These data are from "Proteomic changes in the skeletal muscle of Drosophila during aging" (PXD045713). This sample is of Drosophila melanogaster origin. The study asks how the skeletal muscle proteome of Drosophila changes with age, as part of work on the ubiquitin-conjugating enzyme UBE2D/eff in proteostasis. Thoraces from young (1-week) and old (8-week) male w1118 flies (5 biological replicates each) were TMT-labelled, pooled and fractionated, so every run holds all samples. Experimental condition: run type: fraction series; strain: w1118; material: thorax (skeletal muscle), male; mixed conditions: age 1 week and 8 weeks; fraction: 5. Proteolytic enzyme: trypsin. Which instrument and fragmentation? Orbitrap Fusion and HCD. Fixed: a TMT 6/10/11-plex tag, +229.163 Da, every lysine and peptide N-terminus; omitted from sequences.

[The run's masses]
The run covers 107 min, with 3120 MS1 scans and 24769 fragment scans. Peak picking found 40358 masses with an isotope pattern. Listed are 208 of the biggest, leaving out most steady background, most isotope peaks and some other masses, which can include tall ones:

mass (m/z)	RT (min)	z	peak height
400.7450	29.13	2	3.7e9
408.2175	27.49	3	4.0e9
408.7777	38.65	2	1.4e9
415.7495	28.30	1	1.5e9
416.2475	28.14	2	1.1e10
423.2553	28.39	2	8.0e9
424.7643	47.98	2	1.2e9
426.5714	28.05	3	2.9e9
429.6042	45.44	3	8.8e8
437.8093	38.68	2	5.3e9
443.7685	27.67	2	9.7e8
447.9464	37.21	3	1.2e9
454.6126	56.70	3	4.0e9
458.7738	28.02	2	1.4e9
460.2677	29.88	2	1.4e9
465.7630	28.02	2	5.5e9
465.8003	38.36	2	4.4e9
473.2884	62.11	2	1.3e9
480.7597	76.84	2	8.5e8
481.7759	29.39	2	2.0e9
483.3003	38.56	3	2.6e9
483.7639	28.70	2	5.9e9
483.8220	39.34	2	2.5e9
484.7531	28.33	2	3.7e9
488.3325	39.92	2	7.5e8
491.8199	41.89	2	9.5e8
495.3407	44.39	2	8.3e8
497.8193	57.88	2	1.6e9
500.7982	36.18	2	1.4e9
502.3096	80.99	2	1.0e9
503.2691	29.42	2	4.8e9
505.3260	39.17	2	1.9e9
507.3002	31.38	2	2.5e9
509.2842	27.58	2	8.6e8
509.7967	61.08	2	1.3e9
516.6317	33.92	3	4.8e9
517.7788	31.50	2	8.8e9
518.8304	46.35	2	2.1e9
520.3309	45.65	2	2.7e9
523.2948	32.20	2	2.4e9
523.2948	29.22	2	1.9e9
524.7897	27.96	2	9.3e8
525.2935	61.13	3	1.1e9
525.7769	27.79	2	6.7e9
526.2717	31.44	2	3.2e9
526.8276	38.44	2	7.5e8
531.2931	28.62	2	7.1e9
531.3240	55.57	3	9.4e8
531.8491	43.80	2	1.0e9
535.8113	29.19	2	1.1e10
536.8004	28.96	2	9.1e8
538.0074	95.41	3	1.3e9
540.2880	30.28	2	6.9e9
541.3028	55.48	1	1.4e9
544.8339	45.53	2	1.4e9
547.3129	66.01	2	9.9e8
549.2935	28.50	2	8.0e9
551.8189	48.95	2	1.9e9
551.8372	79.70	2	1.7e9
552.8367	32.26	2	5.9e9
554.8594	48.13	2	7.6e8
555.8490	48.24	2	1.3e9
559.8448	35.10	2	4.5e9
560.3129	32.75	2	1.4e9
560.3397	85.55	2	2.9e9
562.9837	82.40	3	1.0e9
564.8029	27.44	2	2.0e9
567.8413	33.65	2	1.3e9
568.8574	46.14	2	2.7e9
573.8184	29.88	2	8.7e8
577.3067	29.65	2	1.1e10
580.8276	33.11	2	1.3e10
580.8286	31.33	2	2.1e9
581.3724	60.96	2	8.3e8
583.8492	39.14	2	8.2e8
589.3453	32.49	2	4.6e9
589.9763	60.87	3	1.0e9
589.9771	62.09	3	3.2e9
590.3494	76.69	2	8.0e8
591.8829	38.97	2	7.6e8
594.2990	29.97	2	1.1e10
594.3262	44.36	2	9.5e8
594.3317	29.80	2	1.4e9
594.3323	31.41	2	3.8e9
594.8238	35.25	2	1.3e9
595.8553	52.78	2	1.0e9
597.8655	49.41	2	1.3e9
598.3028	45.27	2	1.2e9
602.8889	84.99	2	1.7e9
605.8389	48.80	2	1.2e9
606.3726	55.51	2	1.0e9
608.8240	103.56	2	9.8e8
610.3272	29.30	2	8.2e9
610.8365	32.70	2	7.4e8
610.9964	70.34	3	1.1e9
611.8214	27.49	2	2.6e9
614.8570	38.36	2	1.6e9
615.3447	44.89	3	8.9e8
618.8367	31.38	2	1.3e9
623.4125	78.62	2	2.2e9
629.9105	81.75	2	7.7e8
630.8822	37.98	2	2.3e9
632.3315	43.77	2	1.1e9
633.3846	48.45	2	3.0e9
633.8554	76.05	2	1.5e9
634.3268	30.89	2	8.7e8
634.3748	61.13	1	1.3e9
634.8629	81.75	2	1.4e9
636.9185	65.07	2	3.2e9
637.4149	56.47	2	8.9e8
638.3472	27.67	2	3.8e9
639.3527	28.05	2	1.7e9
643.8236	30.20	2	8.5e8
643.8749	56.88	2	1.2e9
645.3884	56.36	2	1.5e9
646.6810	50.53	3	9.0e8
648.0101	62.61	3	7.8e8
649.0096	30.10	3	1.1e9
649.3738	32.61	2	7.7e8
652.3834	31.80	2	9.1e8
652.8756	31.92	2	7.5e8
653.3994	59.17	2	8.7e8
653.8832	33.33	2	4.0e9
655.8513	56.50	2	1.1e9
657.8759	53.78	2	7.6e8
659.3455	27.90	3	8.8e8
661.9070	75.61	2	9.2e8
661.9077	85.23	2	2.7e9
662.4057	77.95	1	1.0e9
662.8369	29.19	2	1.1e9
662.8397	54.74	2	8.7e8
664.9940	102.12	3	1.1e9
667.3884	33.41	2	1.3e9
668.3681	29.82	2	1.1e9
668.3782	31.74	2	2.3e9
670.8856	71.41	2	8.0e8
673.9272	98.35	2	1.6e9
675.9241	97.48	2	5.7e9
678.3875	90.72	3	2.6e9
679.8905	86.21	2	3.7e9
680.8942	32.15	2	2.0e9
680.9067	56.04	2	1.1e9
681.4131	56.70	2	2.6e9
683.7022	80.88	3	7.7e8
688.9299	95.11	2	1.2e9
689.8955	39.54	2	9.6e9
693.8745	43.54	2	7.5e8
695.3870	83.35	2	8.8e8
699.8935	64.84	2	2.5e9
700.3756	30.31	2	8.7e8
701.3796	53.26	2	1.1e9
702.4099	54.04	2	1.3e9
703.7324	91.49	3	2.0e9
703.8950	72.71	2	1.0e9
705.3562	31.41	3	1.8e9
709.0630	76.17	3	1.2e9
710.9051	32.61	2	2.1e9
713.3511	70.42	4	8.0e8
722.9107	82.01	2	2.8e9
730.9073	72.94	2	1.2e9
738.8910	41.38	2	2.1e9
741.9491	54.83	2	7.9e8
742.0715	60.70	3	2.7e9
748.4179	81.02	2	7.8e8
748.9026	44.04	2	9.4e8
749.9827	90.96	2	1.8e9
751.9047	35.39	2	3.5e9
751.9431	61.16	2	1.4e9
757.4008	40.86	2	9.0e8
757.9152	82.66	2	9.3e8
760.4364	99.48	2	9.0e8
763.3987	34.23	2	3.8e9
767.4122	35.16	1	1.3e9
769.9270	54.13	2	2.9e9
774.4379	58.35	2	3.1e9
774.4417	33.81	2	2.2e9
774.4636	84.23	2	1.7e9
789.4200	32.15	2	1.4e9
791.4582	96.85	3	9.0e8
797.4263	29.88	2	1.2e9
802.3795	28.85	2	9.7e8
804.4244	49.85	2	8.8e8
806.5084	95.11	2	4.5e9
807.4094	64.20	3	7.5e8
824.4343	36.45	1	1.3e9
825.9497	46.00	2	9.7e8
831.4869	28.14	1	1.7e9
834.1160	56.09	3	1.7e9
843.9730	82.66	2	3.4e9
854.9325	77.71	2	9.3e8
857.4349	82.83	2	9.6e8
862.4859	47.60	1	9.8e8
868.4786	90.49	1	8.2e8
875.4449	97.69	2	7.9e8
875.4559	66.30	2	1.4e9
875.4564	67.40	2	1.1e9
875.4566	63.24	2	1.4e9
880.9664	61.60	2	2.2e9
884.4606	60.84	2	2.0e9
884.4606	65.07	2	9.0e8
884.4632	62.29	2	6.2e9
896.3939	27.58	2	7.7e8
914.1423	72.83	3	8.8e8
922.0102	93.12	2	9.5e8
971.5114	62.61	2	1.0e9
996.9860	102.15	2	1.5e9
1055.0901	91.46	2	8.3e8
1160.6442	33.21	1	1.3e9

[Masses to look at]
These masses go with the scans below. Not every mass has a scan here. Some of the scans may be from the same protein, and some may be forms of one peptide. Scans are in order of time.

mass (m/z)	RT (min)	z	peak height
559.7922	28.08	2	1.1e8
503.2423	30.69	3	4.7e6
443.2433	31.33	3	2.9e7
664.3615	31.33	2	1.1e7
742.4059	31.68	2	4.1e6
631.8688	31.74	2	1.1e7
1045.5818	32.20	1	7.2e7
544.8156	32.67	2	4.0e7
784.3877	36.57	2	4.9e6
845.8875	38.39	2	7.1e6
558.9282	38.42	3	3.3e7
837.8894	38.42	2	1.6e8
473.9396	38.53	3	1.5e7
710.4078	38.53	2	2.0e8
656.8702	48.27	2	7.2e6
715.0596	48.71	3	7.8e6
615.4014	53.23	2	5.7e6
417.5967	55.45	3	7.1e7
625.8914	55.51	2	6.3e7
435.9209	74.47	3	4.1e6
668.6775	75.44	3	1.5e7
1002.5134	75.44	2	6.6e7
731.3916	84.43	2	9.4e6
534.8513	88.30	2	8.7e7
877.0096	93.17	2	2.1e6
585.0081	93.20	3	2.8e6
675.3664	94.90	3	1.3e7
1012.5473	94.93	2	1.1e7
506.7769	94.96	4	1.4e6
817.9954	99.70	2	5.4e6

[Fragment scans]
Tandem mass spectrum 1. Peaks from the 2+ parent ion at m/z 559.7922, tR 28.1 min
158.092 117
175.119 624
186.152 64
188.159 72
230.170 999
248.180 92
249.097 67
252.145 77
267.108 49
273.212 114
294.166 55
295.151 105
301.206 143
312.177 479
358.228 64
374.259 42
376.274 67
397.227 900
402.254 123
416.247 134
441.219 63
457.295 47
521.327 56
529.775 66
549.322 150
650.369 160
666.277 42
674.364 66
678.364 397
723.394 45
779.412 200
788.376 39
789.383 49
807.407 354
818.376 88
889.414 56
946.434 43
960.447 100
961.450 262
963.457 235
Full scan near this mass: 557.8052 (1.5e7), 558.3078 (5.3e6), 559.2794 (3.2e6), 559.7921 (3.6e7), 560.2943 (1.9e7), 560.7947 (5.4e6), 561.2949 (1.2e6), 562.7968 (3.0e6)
Plausible peptides:
#1 ATFEEHR: 99%
Peak labels:
y1-NH3 158.092
y1 175.119
intact tag 230.170
int EH-H2O 249.097
int EH 267.108
a1 273.212
y2-H2O 294.166
y2-NH3 295.151
b1 301.206
y2 312.177
a2 374.259
b2 402.254
y3 441.219
a3 521.327
b3 549.322
a4 650.369
b4 678.364
a5 779.412
b5 807.407
y6 818.376

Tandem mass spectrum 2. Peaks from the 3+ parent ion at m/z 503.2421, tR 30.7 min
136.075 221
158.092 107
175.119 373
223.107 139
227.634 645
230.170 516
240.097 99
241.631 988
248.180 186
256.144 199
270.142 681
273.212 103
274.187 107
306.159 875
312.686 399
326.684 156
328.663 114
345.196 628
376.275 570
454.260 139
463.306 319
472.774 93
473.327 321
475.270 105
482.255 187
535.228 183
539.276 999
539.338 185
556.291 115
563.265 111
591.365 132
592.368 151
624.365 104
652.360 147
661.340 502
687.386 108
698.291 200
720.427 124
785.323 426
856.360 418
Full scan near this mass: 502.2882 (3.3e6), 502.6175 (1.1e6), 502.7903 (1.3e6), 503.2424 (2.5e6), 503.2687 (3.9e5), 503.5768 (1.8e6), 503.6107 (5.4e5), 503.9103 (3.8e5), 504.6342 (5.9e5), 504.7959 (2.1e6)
Plausible peptides:
#1 DHGLASYNDMR: 99%
Peak labels:
imm(Y) 136.075
y1-NH3 158.092
y1 175.119
intact tag 230.170
b2++ 241.631
b3++ 270.142
y2 306.159
b4++ 326.684
b1 345.196
a2 454.260
b2 482.255
y4 535.228
b3 539.276
a4 624.365
b4 652.360
y5 698.291
y6 785.323
y7 856.360

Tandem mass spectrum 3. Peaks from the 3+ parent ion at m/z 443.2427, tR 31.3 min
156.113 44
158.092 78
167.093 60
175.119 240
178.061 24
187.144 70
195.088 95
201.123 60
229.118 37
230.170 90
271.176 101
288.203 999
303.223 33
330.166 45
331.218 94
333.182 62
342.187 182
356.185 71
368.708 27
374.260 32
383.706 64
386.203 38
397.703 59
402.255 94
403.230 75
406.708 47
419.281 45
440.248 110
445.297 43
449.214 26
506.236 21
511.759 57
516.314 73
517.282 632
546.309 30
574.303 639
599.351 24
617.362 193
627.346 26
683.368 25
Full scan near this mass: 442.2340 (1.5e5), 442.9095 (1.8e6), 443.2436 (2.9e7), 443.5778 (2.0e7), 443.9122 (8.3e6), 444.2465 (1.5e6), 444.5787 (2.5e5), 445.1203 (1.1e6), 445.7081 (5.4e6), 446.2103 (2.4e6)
Plausible peptides:
#1 TADGHTIDLR: 99%
Peak labels:
y1-NH3 158.092
int GH-CO 167.093
y1 175.119
int GH 195.088
int ID-CO 201.123
int ID 229.118
intact tag 230.170
y2-NH3 271.176
y2 288.203
a1 303.223
int TID 330.166
b1 331.218
b5++ 356.185
y6-H2O++ 368.708
a2 374.260
y3-NH3 386.203
b6-H2O++ 397.703
b2 402.255
y3 403.230
b6++ 406.708
b8-H2O++ 511.759
y4 516.314
b3 517.282
a4 546.309
b4 574.303
y5-H2O 599.351
y5 617.362

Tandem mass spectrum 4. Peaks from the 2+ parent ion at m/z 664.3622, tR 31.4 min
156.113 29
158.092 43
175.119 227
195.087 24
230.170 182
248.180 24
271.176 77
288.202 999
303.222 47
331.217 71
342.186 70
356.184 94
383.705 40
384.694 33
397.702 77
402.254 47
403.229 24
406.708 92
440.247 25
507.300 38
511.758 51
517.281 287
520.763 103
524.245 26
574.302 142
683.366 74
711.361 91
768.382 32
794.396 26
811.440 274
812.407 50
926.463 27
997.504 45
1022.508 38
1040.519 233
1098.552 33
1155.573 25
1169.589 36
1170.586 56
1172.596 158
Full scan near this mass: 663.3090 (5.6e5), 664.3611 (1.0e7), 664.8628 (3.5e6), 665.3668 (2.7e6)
Same neutral mass as scan 3, at another charge and at about the same time. Shared peaks include that scan's b2, b3, b4, b5++, b6++, y1, y2 and y3.
Plausible peptides:
#1 TADGHTIDLR: 99%
Peak labels:
y1-NH3 158.092
y1 175.119
int GH 195.087
intact tag 230.170
y2-NH3 271.176
y2 288.202
a1 303.222
b1 331.217
b5++ 356.184
b6-H2O++ 397.702
b2 402.254
y3 403.229
b6++ 406.708
b8-H2O++ 511.758
b3 517.281
b8++ 520.763
b4 574.302
a5 683.366
b5 711.361
b6-H2O 794.396
y7 811.440
b6 812.407
y8 926.463
y9 997.504
b8-H2O 1022.508
b8 1040.519

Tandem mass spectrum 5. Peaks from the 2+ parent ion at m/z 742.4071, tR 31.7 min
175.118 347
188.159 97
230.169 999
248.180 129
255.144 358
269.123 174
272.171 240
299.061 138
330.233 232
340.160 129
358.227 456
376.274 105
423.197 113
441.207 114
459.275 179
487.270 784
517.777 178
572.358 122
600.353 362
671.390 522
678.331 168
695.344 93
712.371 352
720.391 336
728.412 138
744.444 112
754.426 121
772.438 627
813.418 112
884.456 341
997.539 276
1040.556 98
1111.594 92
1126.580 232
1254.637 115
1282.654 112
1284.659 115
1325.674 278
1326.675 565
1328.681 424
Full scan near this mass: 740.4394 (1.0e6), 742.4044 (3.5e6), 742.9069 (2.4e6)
Plausible peptides:
#1 QEIATPGNATPR: 99%
Peak labels:
y1 175.118
intact tag 230.169
y2-NH3 255.144
int PGN 269.123
y2 272.171
a1 330.233
int PGNA 340.160
b1 358.227
int PGNAT 441.207
a2 459.275
b2 487.270
a3 572.358
b3 600.353
b4 671.390
y7-NH3 695.344
y7 712.371
a5 744.444
b5-H2O 754.426
b5 772.438
y8 813.418
y9 884.456
y10 997.539
b8 1040.556
b9 1111.594
y11 1126.580

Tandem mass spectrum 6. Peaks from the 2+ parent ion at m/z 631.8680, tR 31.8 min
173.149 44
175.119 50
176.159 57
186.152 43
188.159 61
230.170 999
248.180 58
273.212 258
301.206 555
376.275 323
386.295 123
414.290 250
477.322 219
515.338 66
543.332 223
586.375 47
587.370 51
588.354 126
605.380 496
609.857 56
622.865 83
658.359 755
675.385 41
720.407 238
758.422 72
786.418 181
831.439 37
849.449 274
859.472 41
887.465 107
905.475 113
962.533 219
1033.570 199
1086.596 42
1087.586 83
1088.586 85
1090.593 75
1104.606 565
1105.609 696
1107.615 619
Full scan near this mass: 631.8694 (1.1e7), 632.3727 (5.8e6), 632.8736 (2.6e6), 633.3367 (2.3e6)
Plausible peptides:
#1 AIEDQTK: 99%
Peak labels:
intact tag 230.170
a1 273.212
b1 301.206
y1 376.275
a2 386.295
b2 414.290
y2 477.322
a3 515.338
b3 543.332
y3-H2O 587.370
y3-NH3 588.354
y3 605.380
p-H2O++ 622.865
b4 658.359
y4 720.407
a5 758.422
b5 786.418
y5-H2O 831.439
y5 849.449
a6 859.472
b6 887.465
y6 962.533

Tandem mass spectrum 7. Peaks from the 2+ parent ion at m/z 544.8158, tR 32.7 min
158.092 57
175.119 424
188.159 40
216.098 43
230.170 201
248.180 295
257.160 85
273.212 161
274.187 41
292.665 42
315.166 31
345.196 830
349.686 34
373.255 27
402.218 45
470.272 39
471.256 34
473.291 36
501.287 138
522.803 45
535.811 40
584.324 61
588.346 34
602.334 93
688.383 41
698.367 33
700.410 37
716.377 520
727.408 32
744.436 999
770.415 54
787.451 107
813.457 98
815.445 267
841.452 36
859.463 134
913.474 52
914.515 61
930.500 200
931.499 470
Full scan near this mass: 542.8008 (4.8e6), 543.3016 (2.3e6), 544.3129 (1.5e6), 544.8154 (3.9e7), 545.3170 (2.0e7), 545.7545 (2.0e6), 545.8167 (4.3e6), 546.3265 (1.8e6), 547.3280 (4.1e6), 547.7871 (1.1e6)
Plausible peptides:
#1 DGVTNVVR: 99%
Peak labels:
y1-NH3 158.092
y1 175.119
int TN 216.098
intact tag 230.170
y2-NH3 257.160
y2 274.187
int VTN 315.166
b1 345.196
y3 373.255
b2 402.218
y4-NH3 470.272
a3 473.291
b3 501.287
p-H2O++ 535.811
b4-H2O 584.324
y5 588.346
b4 602.334
a5 688.383
b5-H2O 698.367
b5 716.377
y7-NH3 727.408
y7 744.436
a6 787.451
b6 815.445
b7 914.515

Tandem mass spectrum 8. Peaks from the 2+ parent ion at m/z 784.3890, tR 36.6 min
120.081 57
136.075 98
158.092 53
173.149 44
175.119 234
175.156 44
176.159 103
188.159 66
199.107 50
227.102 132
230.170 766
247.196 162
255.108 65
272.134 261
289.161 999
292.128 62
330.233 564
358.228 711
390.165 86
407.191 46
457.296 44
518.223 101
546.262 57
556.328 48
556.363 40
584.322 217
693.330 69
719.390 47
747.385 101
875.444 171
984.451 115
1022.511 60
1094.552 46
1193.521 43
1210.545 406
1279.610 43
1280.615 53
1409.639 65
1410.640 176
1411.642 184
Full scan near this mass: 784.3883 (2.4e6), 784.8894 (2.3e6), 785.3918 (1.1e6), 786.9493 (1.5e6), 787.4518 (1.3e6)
Plausible peptides:
#1 QPEYQFAADNR: 99%
Peak labels:
imm(F) 120.081
imm(Y) 136.075
y1-NH3 158.092
y1 175.119
int PE-CO 199.107
int PE 227.102
intact tag 230.170
y2-NH3 272.134
y2 289.161
int YQ 292.128
a1 330.233
b1 358.228
int PEY 390.165
int PEYQ 518.223
y5 546.262
a3 556.328
b3 584.322
y6 693.330
a4 719.390
b4 747.385
b5 875.444
y8 984.451
b6 1022.511
y10-NH3 1193.521
y10 1210.545
b9 1279.610
b9 13C 1280.615

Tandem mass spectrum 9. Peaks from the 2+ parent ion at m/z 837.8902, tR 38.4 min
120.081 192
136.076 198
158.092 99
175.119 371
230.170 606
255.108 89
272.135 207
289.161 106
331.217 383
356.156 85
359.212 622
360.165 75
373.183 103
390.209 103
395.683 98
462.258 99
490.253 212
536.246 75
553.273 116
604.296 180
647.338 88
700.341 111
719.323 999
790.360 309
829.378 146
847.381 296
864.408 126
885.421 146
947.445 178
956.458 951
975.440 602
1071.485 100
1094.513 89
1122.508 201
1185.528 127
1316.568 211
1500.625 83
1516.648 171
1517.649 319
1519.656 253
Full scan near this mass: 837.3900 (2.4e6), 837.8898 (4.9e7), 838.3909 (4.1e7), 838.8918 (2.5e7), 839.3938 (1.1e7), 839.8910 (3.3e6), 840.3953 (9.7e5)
Plausible peptides:
#1 EMNDAGQFYTNR: 99%
Peak labels:
imm(F) 120.081
imm(Y) 136.076
y1-NH3 158.092
y1 175.119
intact tag 230.170
y2-NH3 272.135
y2 289.161
a1 331.217
b1 359.212
y3-NH3 373.183
y3 390.209
a2 462.258
b2 490.253
y9++ 536.246
y4 553.273
b3 604.296
y5 700.341
b4 719.323
b5 790.360
p-NH3++ 829.378
b6 847.381
y7 885.421
a7 947.445
y8 956.458
b7 975.440
y9 1071.485
a8 1094.513
b8 1122.508
y10 1185.528
y11 1316.568

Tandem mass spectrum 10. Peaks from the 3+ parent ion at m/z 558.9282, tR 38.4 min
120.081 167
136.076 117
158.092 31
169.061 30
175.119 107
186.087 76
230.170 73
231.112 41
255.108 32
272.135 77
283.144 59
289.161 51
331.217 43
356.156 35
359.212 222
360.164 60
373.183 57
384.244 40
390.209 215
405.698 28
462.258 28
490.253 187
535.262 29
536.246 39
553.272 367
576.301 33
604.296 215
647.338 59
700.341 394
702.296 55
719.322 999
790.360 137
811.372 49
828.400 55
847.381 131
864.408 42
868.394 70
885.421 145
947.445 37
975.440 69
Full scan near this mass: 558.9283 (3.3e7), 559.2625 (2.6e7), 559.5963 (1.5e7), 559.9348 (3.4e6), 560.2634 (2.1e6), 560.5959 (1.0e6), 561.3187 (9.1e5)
Same neutral mass as scan 9, at another charge and at about the same time. Recurring here: scan 9's b7, y1, y2, y3, y4, y5, y7 and y9++.
Plausible peptides:
#1 EMNDAGQFYTNR: 99%
Peak labels:
imm(F) 120.081
imm(Y) 136.076
y1-NH3 158.092
y1 175.119
int GQ 186.087
intact tag 230.170
y2-NH3 272.135
y2 289.161
a1 331.217
b1 359.212
y3-NH3 373.183
y3 390.209
y6-H2O++ 405.698
a2 462.258
b2 490.253
y4-H2O 535.262
y9++ 536.246
y4 553.272
a3 576.301
b3 604.296
y5 700.341
b4-NH3 702.296
b4 719.322
b5 790.360
y6-NH3 811.372
y6 828.400
b6 847.381
y7-NH3 868.394
y7 885.421
a7 947.445
b7 975.440

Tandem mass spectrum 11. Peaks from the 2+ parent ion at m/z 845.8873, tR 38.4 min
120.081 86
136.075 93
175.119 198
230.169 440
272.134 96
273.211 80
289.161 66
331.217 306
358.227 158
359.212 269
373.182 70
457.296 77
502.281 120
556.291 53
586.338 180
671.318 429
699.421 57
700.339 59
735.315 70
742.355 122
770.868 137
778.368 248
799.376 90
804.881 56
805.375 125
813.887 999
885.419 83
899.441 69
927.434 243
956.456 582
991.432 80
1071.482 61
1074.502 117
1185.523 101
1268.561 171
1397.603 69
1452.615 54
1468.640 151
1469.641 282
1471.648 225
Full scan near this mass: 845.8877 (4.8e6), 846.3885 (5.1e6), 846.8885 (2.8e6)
Against scan 9, the neutral mass is about 15.99 Da heavier. Shared peaks include scan 9's b1, y1, y2, y5, y7, y8, y9 and y10. Shifted by that mass: that scan's b4 to 735.315, b7 to 991.432.
Plausible peptides:
#1 EM(ox)NDAGQFYTNR: 99%
Peak labels:
imm(F) 120.081
imm(Y) 136.075
y1 175.119
intact tag 230.169
y2-NH3 272.134
y2 289.161
a1 331.217
b1 359.212
y3-NH3 373.182
b3-CH4SO 556.291
b4-CH4SO 671.318
y5 700.339
b4 735.315
b5-CH4SO 742.355
b6-CH4SO 799.376
p-CH4SO++ 813.887
y7 885.419
b7-CH4SO 927.434
y8 956.456
b7 991.432
y9 1071.482
b8-CH4SO 1074.502
y10 1185.523
y11-CH4SO 1268.561

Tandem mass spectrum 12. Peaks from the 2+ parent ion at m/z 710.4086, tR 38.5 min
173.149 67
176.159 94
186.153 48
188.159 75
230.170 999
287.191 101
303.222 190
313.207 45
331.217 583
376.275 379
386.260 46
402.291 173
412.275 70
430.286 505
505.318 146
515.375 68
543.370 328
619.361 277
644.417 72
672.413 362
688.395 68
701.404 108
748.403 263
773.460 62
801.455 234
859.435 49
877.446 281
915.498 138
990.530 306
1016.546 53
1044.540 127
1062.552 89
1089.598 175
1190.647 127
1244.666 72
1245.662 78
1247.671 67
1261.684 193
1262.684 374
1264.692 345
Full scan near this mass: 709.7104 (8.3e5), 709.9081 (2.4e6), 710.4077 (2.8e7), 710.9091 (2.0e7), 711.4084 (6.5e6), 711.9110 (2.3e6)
Plausible peptides:
#1 TVLEENEK: 99%
Peak labels:
intact tag 230.170
a1 303.222
b1 331.217
y1 376.275
a2 402.291
b2-H2O 412.275
b2 430.286
y2 505.318
a3 515.375
b3 543.370
y3 619.361
a4 644.417
b4 672.413
p-H2O++ 701.404
y4 748.403
a5 773.460
b5 801.455
y5-H2O 859.435
y5 877.446
b6 915.498
y6 990.530
a7 1016.546
b7 1044.540
y7 1089.598

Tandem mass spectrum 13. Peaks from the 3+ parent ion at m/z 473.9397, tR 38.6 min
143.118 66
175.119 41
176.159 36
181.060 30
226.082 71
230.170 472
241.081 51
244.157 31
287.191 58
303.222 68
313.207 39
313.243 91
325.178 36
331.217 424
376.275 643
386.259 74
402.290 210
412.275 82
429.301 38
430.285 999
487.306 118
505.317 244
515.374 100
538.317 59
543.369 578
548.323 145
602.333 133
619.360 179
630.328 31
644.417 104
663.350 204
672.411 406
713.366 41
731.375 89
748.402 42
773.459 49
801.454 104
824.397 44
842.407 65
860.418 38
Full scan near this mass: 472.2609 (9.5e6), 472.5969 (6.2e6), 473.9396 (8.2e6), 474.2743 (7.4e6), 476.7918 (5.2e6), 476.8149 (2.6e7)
Same neutral mass as scan 12, in a different charge state and at about the same time. The peaks in common include that scan's b2, b3, b4, b5, y1, y2, y3 and y4.
Plausible peptides:
#1 TVLEENEK: 99%
Peak labels:
intact tag 230.170
y2-H2O++ 244.157
a1 303.222
b1 331.217
y1 376.275
a2 402.290
b2-H2O 412.275
b2 430.285
y2-H2O 487.306
y2 505.317
a3 515.374
b3 543.369
y3-NH3 602.333
y3 619.360
a4 644.417
b4 672.411
y4-NH3 731.375
y4 748.402
a5 773.459
b5 801.454
y5-NH3 860.418

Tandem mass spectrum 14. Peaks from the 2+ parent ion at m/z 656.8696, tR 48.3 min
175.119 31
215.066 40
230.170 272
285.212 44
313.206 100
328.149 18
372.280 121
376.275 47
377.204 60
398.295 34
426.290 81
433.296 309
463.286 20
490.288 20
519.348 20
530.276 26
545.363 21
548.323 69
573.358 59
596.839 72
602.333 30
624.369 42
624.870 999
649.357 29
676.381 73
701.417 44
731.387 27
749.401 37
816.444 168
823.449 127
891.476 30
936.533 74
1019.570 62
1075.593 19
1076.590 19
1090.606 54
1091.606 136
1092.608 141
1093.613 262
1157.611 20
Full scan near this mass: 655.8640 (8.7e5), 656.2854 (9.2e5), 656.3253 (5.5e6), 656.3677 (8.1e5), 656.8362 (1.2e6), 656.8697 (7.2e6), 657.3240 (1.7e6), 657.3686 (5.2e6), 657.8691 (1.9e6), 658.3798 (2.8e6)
Plausible peptides:
#1 M(ox)IFQDGK: 98%
Peak labels:
intact tag 230.170
y1 376.275
b1 377.204
b2-CH4SO 426.290
y2 433.296
b2 490.288
y3 548.323
b3-CH4SO 573.358
p-CH4SO++ 624.870
y4 676.381
b4-CH4SO 701.417
b5-CH4SO 816.444
y5 823.449
y6 936.533

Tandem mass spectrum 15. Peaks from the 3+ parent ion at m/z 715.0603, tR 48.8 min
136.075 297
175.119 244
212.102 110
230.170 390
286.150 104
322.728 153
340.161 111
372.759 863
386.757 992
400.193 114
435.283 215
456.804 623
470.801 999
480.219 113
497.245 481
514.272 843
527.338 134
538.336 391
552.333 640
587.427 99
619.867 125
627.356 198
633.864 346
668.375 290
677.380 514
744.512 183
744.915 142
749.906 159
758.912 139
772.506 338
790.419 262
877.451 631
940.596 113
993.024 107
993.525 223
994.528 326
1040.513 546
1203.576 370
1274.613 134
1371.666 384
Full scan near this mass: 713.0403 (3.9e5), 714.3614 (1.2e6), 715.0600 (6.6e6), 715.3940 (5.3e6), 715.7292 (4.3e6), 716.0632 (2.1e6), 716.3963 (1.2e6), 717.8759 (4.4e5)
Plausible peptides:
#1 KGQPAYYSYIPNQR: 99%
Peak labels:
imm(Y) 136.075
y1 175.119
int PN 212.102
intact tag 230.170
y2-NH3 286.150
b2++ 322.728
int PNQ 340.161
b3++ 386.757
y3-NH3 400.193
b4++ 435.283
b5++ 470.801
y4-NH3 497.245
y4 514.272
b6++ 552.333
b1 587.427
y5 627.356
b7++ 633.864
b8-H2O++ 668.375
b8++ 677.380
a3 744.512
b9-H2O++ 749.906
b9++ 758.912
b3 772.506
y6 790.419
y7 877.451
b5 940.596
y8 1040.513
y9 1203.576
y10 1274.613
y11 1371.666

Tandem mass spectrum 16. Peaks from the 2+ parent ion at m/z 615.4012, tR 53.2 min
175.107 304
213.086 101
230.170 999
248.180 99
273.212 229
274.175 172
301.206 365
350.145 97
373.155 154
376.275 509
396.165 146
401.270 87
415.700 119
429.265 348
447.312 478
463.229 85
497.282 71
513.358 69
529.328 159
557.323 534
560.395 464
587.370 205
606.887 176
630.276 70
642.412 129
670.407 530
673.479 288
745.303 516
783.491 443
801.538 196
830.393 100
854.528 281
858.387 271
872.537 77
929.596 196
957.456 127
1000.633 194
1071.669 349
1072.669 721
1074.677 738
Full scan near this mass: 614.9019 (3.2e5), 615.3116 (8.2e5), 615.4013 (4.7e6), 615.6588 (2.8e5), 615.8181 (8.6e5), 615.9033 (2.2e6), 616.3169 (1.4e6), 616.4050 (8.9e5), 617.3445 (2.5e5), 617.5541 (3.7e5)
Plausible peptides:
#1 AQQLLAK: 85%
#2 AQQLIAK: 10%
The I/L forms fit the peaks equally well.
Peak labels for the leading candidate:
intact tag 230.170
a1 273.212
b1 301.206
y1 376.275
y5++ 401.270
b2 429.265
y2 447.312
a3 529.328
b3 557.323
y3 560.395
p-NH3++ 606.887
a4 642.412
b4 670.407
y4 673.479
b5 783.491
y5 801.538
b6 854.528
y6 929.596

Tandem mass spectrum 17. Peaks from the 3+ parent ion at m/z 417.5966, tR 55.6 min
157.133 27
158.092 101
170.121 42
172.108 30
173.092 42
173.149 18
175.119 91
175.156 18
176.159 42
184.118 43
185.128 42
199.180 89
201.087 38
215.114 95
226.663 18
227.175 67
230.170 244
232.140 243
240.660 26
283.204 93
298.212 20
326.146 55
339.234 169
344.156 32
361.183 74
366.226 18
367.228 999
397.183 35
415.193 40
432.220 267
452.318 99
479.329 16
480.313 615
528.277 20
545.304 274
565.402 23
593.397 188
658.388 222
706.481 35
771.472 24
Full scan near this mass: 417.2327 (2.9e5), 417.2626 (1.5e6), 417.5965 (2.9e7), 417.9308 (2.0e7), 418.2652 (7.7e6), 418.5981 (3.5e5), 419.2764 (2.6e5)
Plausible peptides:
#1 HIILLAEGR: 99%
Peak labels:
int LA-CO 157.133
y1-NH3 158.092
int AE-CO 173.092
y1 175.119
b1++ 184.118
int LA 185.128
int II-CO 199.180
int AE 201.087
y2-NH3 215.114
int II 227.175
intact tag 230.170
y2 232.140
b2++ 240.660
int LLA 298.212
a1 339.234
y3-NH3 344.156
y3 361.183
b1 367.228
y4-NH3 415.193
y4 432.220
a2 452.318
b2 480.313
y5-NH3 528.277
y5 545.304
a3 565.402
b3 593.397
y6 658.388
b4 706.481
y7 771.472

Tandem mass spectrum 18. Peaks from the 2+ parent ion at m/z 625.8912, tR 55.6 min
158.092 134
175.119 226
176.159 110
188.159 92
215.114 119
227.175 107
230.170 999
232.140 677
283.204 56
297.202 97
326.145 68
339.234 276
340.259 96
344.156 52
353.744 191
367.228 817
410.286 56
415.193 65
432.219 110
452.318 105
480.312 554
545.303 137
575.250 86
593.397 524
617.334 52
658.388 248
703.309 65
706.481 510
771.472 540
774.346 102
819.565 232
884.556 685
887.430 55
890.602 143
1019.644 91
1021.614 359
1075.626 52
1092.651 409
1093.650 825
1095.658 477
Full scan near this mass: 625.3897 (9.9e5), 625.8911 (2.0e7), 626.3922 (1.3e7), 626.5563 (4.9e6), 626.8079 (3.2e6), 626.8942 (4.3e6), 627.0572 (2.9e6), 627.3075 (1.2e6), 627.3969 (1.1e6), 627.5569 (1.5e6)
Same neutral mass as scan 17, at another charge and at about the same time. Shared peaks include that scan's b3, b4, y1, y2, y4, y5, y6 and y7.
Plausible peptides:
#1 HIILLAEGR: 99%
Peak labels:
y1-NH3 158.092
y1 175.119
y2-NH3 215.114
int II 227.175
intact tag 230.170
y2 232.140
a1 339.234
int IIL 340.259
y3-NH3 344.156
b4++ 353.744
b1 367.228
b5++ 410.286
y4-NH3 415.193
y4 432.219
a2 452.318
b2 480.312
y5 545.303
b3 593.397
y6 658.388
b4 706.481
y7 771.472
b5 819.565
y8 884.556
b6 890.602
b7 1019.644

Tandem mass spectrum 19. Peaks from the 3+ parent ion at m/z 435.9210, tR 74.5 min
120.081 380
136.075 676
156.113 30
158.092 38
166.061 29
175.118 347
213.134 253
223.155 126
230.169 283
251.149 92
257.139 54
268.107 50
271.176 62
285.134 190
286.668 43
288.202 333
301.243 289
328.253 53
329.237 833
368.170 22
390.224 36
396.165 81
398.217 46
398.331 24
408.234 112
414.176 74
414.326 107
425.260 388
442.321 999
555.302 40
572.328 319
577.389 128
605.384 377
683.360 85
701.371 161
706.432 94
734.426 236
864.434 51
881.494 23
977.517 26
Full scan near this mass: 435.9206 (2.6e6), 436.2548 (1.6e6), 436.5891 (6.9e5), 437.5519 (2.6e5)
Plausible peptides:
#1 VLYEFHIR: 99%
Peak labels:
imm(F) 120.081
imm(Y) 136.075
y1-NH3 158.092
y1 175.118
y3++ 213.134
int HI-CO 223.155
intact tag 230.169
int HI 251.149
int FH-CO 257.139
y2-NH3 271.176
int FH 285.134
y4++ 286.668
y2 288.202
a1 301.243
b1 329.237
int EFH-H2O 396.165
int FHI 398.217
y3-NH3 408.234
int EFH 414.176
a2 414.326
y3 425.260
b2 442.321
y4-NH3 555.302
y4 572.328
a3 577.389
b3 605.384
y5-H2O 683.360
y5 701.371
a4 706.432
b4 734.426
y6 864.434
b5 881.494
y7 977.517

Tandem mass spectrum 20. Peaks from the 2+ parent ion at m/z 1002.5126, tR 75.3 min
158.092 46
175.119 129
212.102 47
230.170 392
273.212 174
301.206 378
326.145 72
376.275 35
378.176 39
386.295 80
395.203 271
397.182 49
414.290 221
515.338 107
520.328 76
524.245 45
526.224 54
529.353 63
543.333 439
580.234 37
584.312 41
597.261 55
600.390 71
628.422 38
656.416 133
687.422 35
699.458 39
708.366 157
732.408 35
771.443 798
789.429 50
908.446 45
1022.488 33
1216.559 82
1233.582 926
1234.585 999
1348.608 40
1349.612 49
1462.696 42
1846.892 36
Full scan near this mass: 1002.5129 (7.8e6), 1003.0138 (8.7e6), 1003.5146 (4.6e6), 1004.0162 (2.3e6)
Plausible peptides:
#1 ALELDPNNAEAIEGYR: 99%
Peak labels:
y1-NH3 158.092
y1 175.119
int PN 212.102
intact tag 230.170
a1 273.212
b1 301.206
int PNN 326.145
y3-NH3 378.176
a2 386.295
y3 395.203
int PNNA 397.182
b2 414.290
a3 515.338
y4 524.245
int PNNAE 526.224
b3 543.333
int PNNAEA 597.261
a4 628.422
b4 656.416
y6 708.366
b5 771.443
y8 908.446
y9 1022.488
y11-NH3 1216.559
y11 1233.582
y11 13C 1234.585
y12 1348.608
y12 13C 1349.612

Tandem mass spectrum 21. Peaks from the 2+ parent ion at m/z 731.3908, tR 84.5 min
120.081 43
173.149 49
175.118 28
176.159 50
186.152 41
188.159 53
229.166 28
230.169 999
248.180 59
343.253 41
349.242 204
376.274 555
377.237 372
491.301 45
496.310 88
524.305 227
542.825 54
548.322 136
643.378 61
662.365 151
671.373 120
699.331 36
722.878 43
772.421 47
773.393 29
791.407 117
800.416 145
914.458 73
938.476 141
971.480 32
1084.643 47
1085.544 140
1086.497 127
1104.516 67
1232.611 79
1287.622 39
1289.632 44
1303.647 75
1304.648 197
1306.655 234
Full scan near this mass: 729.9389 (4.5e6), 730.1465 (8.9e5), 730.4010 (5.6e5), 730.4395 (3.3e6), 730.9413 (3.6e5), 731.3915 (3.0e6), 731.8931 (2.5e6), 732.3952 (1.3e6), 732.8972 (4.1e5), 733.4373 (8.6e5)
Plausible peptides:
#1 FFFENGDK: 99%
Peak labels:
imm(F) 120.081
intact tag 230.169
a1 349.242
y1 376.274
b1 377.237
y2 491.301
a2 496.310
b2 524.305
y3 548.322
a3 643.378
y4 662.365
b3 671.373
p-NH3++ 722.878
a4 772.421
y5-H2O 773.393
y5 791.407
b4 800.416
b5 914.458
y6 938.476
b6 971.480
y7 1085.544
b7 1086.497

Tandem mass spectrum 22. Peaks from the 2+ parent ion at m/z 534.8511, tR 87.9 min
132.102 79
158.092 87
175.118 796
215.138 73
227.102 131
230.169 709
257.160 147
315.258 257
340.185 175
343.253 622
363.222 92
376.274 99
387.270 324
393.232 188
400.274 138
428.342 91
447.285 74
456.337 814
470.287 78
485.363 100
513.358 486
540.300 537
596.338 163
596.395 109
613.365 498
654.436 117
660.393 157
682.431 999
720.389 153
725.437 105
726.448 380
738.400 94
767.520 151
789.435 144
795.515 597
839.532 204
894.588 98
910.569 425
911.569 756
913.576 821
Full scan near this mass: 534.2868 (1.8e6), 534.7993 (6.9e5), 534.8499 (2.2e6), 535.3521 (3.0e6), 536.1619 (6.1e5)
Plausible peptides:
#1 LLPELVR: 80%
#2 ILPEIVR: 20%
The I/L forms fit the peaks equally well.
Peak labels for the leading candidate:
y1-NH3 158.092
y1 175.118
int PE 227.102
intact tag 230.169
y2-NH3 257.160
a1 315.258
int LPE 340.185
b1 343.253
y3 387.270
a2 428.342
b2 456.337
y5-NH3 596.338
y5 613.365
a4 654.436
b4 682.431
y6 726.448
a5 767.520
b5 795.515
b6 894.588

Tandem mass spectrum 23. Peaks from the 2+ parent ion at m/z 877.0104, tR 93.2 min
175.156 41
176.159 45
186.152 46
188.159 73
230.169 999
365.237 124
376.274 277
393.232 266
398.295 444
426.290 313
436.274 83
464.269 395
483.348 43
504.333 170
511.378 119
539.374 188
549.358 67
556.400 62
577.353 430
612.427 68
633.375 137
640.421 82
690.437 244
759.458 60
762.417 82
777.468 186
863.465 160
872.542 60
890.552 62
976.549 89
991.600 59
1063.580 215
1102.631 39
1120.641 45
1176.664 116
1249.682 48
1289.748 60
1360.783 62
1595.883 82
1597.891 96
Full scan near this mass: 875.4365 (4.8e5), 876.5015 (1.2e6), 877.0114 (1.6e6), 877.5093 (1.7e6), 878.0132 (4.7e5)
Plausible peptides:
#1 YALLSLTEEQK: 99%
Peak labels:
intact tag 230.169
a1 365.237
y1 376.274
b1 393.232
a2 436.274
b2 464.269
y2 504.333
a3 549.358
b3 577.353
y3 633.375
b4 690.437
b5-H2O 759.458
y4 762.417
b5 777.468
y5 863.465
b6-H2O 872.542
b6 890.552
y6 976.549
b7 991.600
y7 1063.580
b8-H2O 1102.631
b8 1120.641
y8 1176.664
b9 1249.682
y9 1289.748
y10 1360.783

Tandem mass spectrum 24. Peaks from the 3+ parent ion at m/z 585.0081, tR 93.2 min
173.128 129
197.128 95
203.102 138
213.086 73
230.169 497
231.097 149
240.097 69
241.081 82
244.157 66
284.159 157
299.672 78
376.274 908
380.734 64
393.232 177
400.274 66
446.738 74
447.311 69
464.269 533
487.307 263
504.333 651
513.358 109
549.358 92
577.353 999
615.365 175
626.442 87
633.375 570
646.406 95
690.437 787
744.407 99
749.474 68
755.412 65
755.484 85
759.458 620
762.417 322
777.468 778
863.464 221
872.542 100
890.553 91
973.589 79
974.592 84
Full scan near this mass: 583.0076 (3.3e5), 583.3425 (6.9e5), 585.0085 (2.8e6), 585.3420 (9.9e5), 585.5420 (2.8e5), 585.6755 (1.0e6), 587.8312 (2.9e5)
The same neutral mass as scan 23, at another charge and at about the same time. Shared peaks include scan 23's b4, b5, b6, y1, y2, y3, y4 and y5.
Plausible peptides:
#1 YALLSLTEEQK: 99%
Peak labels:
int TE-CO 203.102
int TE-H2O 213.086
intact tag 230.169
int TE 231.097
y2-NH3++ 244.157
y1 376.274
b1 393.232
b2 464.269
y2-NH3 487.307
y2 504.333
a3 549.358
b3 577.353
y3-H2O 615.365
y3 633.375
b4 690.437
y4-H2O 744.407
a5 749.474
b5-H2O 759.458
y4 762.417
b5 777.468
y5 863.464
b6-H2O 872.542
b6 890.553
b7-H2O 973.589
b7-H2O 13C 974.592

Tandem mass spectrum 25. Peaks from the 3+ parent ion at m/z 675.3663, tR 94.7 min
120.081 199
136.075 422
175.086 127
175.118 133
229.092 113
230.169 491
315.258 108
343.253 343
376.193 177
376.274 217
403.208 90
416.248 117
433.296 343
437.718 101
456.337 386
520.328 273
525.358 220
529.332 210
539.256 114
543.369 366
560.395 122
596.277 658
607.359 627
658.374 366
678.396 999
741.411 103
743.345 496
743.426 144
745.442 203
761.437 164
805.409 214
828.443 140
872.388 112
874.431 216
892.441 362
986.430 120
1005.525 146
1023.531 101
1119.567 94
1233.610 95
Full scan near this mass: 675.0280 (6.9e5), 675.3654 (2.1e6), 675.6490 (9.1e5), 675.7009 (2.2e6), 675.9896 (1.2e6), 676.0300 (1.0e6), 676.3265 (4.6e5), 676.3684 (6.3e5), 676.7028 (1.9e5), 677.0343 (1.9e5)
Plausible peptides:
#1 WLEM(ox)SINNIASSGK: 99%
Peak labels:
int NN 229.092
intact tag 230.169
y1 376.274
b1 416.248
y2 433.296
y3 520.328
b2 529.332
y4 607.359
b3 658.374
y5 678.396
b4-CH4SO 741.411
b4 805.409
b5-CH4SO 828.443
b5-H2O 874.431
b5 892.441
b6 1005.525
b7 1119.567
b8 1233.610

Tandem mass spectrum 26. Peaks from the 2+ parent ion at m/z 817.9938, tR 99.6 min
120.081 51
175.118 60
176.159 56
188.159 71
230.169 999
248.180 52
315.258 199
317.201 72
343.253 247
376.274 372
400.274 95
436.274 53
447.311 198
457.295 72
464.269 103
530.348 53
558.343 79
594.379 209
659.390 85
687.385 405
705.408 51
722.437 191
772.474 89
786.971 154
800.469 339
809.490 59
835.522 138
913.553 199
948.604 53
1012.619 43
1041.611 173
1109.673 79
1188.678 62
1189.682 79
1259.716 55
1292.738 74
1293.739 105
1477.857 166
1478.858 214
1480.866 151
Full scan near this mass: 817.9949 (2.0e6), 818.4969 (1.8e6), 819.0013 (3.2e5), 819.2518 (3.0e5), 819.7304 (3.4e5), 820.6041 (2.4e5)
Plausible peptides:
#1 LGGTEIIQFAK: 99%
Peak labels:
imm(F) 120.081
intact tag 230.169
a1 315.258
b1 343.253
y1 376.274
b2 400.274
y2 447.311
b3 457.295
a4 530.348
b4 558.343
y3 594.379
a5 659.390
b5 687.385
y4-NH3 705.408
y4 722.437
a6 772.474
b6 800.469
y5 835.522
b7 913.553
y6 948.604
b8 1041.611
b9 1188.678
b9 13C 1189.682
b10 1259.716
y10 1292.738
y10 13C 1293.739

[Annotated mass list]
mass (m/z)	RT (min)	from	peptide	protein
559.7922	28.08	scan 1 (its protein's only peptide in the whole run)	ATFEEHR	Dip-B (rests on one peptide)
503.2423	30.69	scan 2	DHGLASYNDMR	Pxd
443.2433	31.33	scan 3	TADGHTIDLR	Lsp1beta
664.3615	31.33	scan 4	TADGHTIDLR	Lsp1beta
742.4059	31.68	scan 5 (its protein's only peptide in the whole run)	QEIATPGNATPR	Prp16 (rests on one peptide)
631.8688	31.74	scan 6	AIEDQTK	vib
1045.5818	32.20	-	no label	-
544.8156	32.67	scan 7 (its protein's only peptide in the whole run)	DGVTNVVR	mfas-RK (rests on one peptide)
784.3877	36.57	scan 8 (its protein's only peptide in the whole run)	QPEYQFAADNR	LP17136p (Q9W3W9) (rests on one peptide)
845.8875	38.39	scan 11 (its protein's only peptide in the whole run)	EM(ox)NDAGQFYTNR	capt (rests on one peptide)
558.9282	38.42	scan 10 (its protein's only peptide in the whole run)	EMNDAGQFYTNR	capt (rests on one peptide)
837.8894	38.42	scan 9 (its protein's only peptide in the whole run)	EMNDAGQFYTNR	capt (rests on one peptide)
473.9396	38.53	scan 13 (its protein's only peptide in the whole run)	TVLEENEK	nwk (rests on one peptide)
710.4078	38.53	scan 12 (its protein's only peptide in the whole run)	TVLEENEK	nwk (rests on one peptide)
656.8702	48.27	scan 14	M(ox)IFQDGK	Lsp1beta
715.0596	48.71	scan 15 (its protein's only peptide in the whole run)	KGQPAYYSYIPNQR	FI18012p1 (E1JGK3) (rests on one peptide)
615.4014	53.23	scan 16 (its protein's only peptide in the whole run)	AQQLLAK	MIP04818p (C3KGM3) (rests on one peptide)
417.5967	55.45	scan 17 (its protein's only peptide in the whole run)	HIILLAEGR	Ahcy (rests on one peptide)
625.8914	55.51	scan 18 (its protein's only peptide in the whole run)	HIILLAEGR	Ahcy (rests on one peptide)
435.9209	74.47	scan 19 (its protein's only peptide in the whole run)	VLYEFHIR	GEO02312p1 (Q9VCU0) (rests on one peptide)
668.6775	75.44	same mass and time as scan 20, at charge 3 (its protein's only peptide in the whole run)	ALELDPNNAEAIEGYR	Stip1 (rests on one peptide)
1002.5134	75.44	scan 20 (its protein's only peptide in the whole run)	ALELDPNNAEAIEGYR	Stip1 (rests on one peptide)
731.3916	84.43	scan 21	FFFENGDK	Pxd
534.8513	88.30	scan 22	LLPELVR (I or L uncertain)	GH17623p (Q7K332)
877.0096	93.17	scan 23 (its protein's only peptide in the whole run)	YALLSLTEEQK	Srr (rests on one peptide)
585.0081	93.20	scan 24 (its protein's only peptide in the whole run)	YALLSLTEEQK	Srr (rests on one peptide)
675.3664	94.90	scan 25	WLEM(ox)SINNIASSGK	Glyp
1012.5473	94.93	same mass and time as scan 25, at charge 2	WLEM(ox)SINNIASSGK	Glyp
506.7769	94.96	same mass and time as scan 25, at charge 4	WLEM(ox)SINNIASSGK	Glyp
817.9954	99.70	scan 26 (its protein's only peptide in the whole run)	LGGTEIIQFAK	Dpm1 (rests on one peptide)

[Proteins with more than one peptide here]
- Scans 2 and 21: 2 peptides of Peroxidase (Pxd, Q01603). These scans cover residues 523-533 and 607-614 of its 690 residues.
- Scans 3, 4 and 14: 2 peptides of Larval serum protein 1 beta chain (Lsp1beta, P11996). These scans cover residues 414-423 and 545-551 of its 789 residues.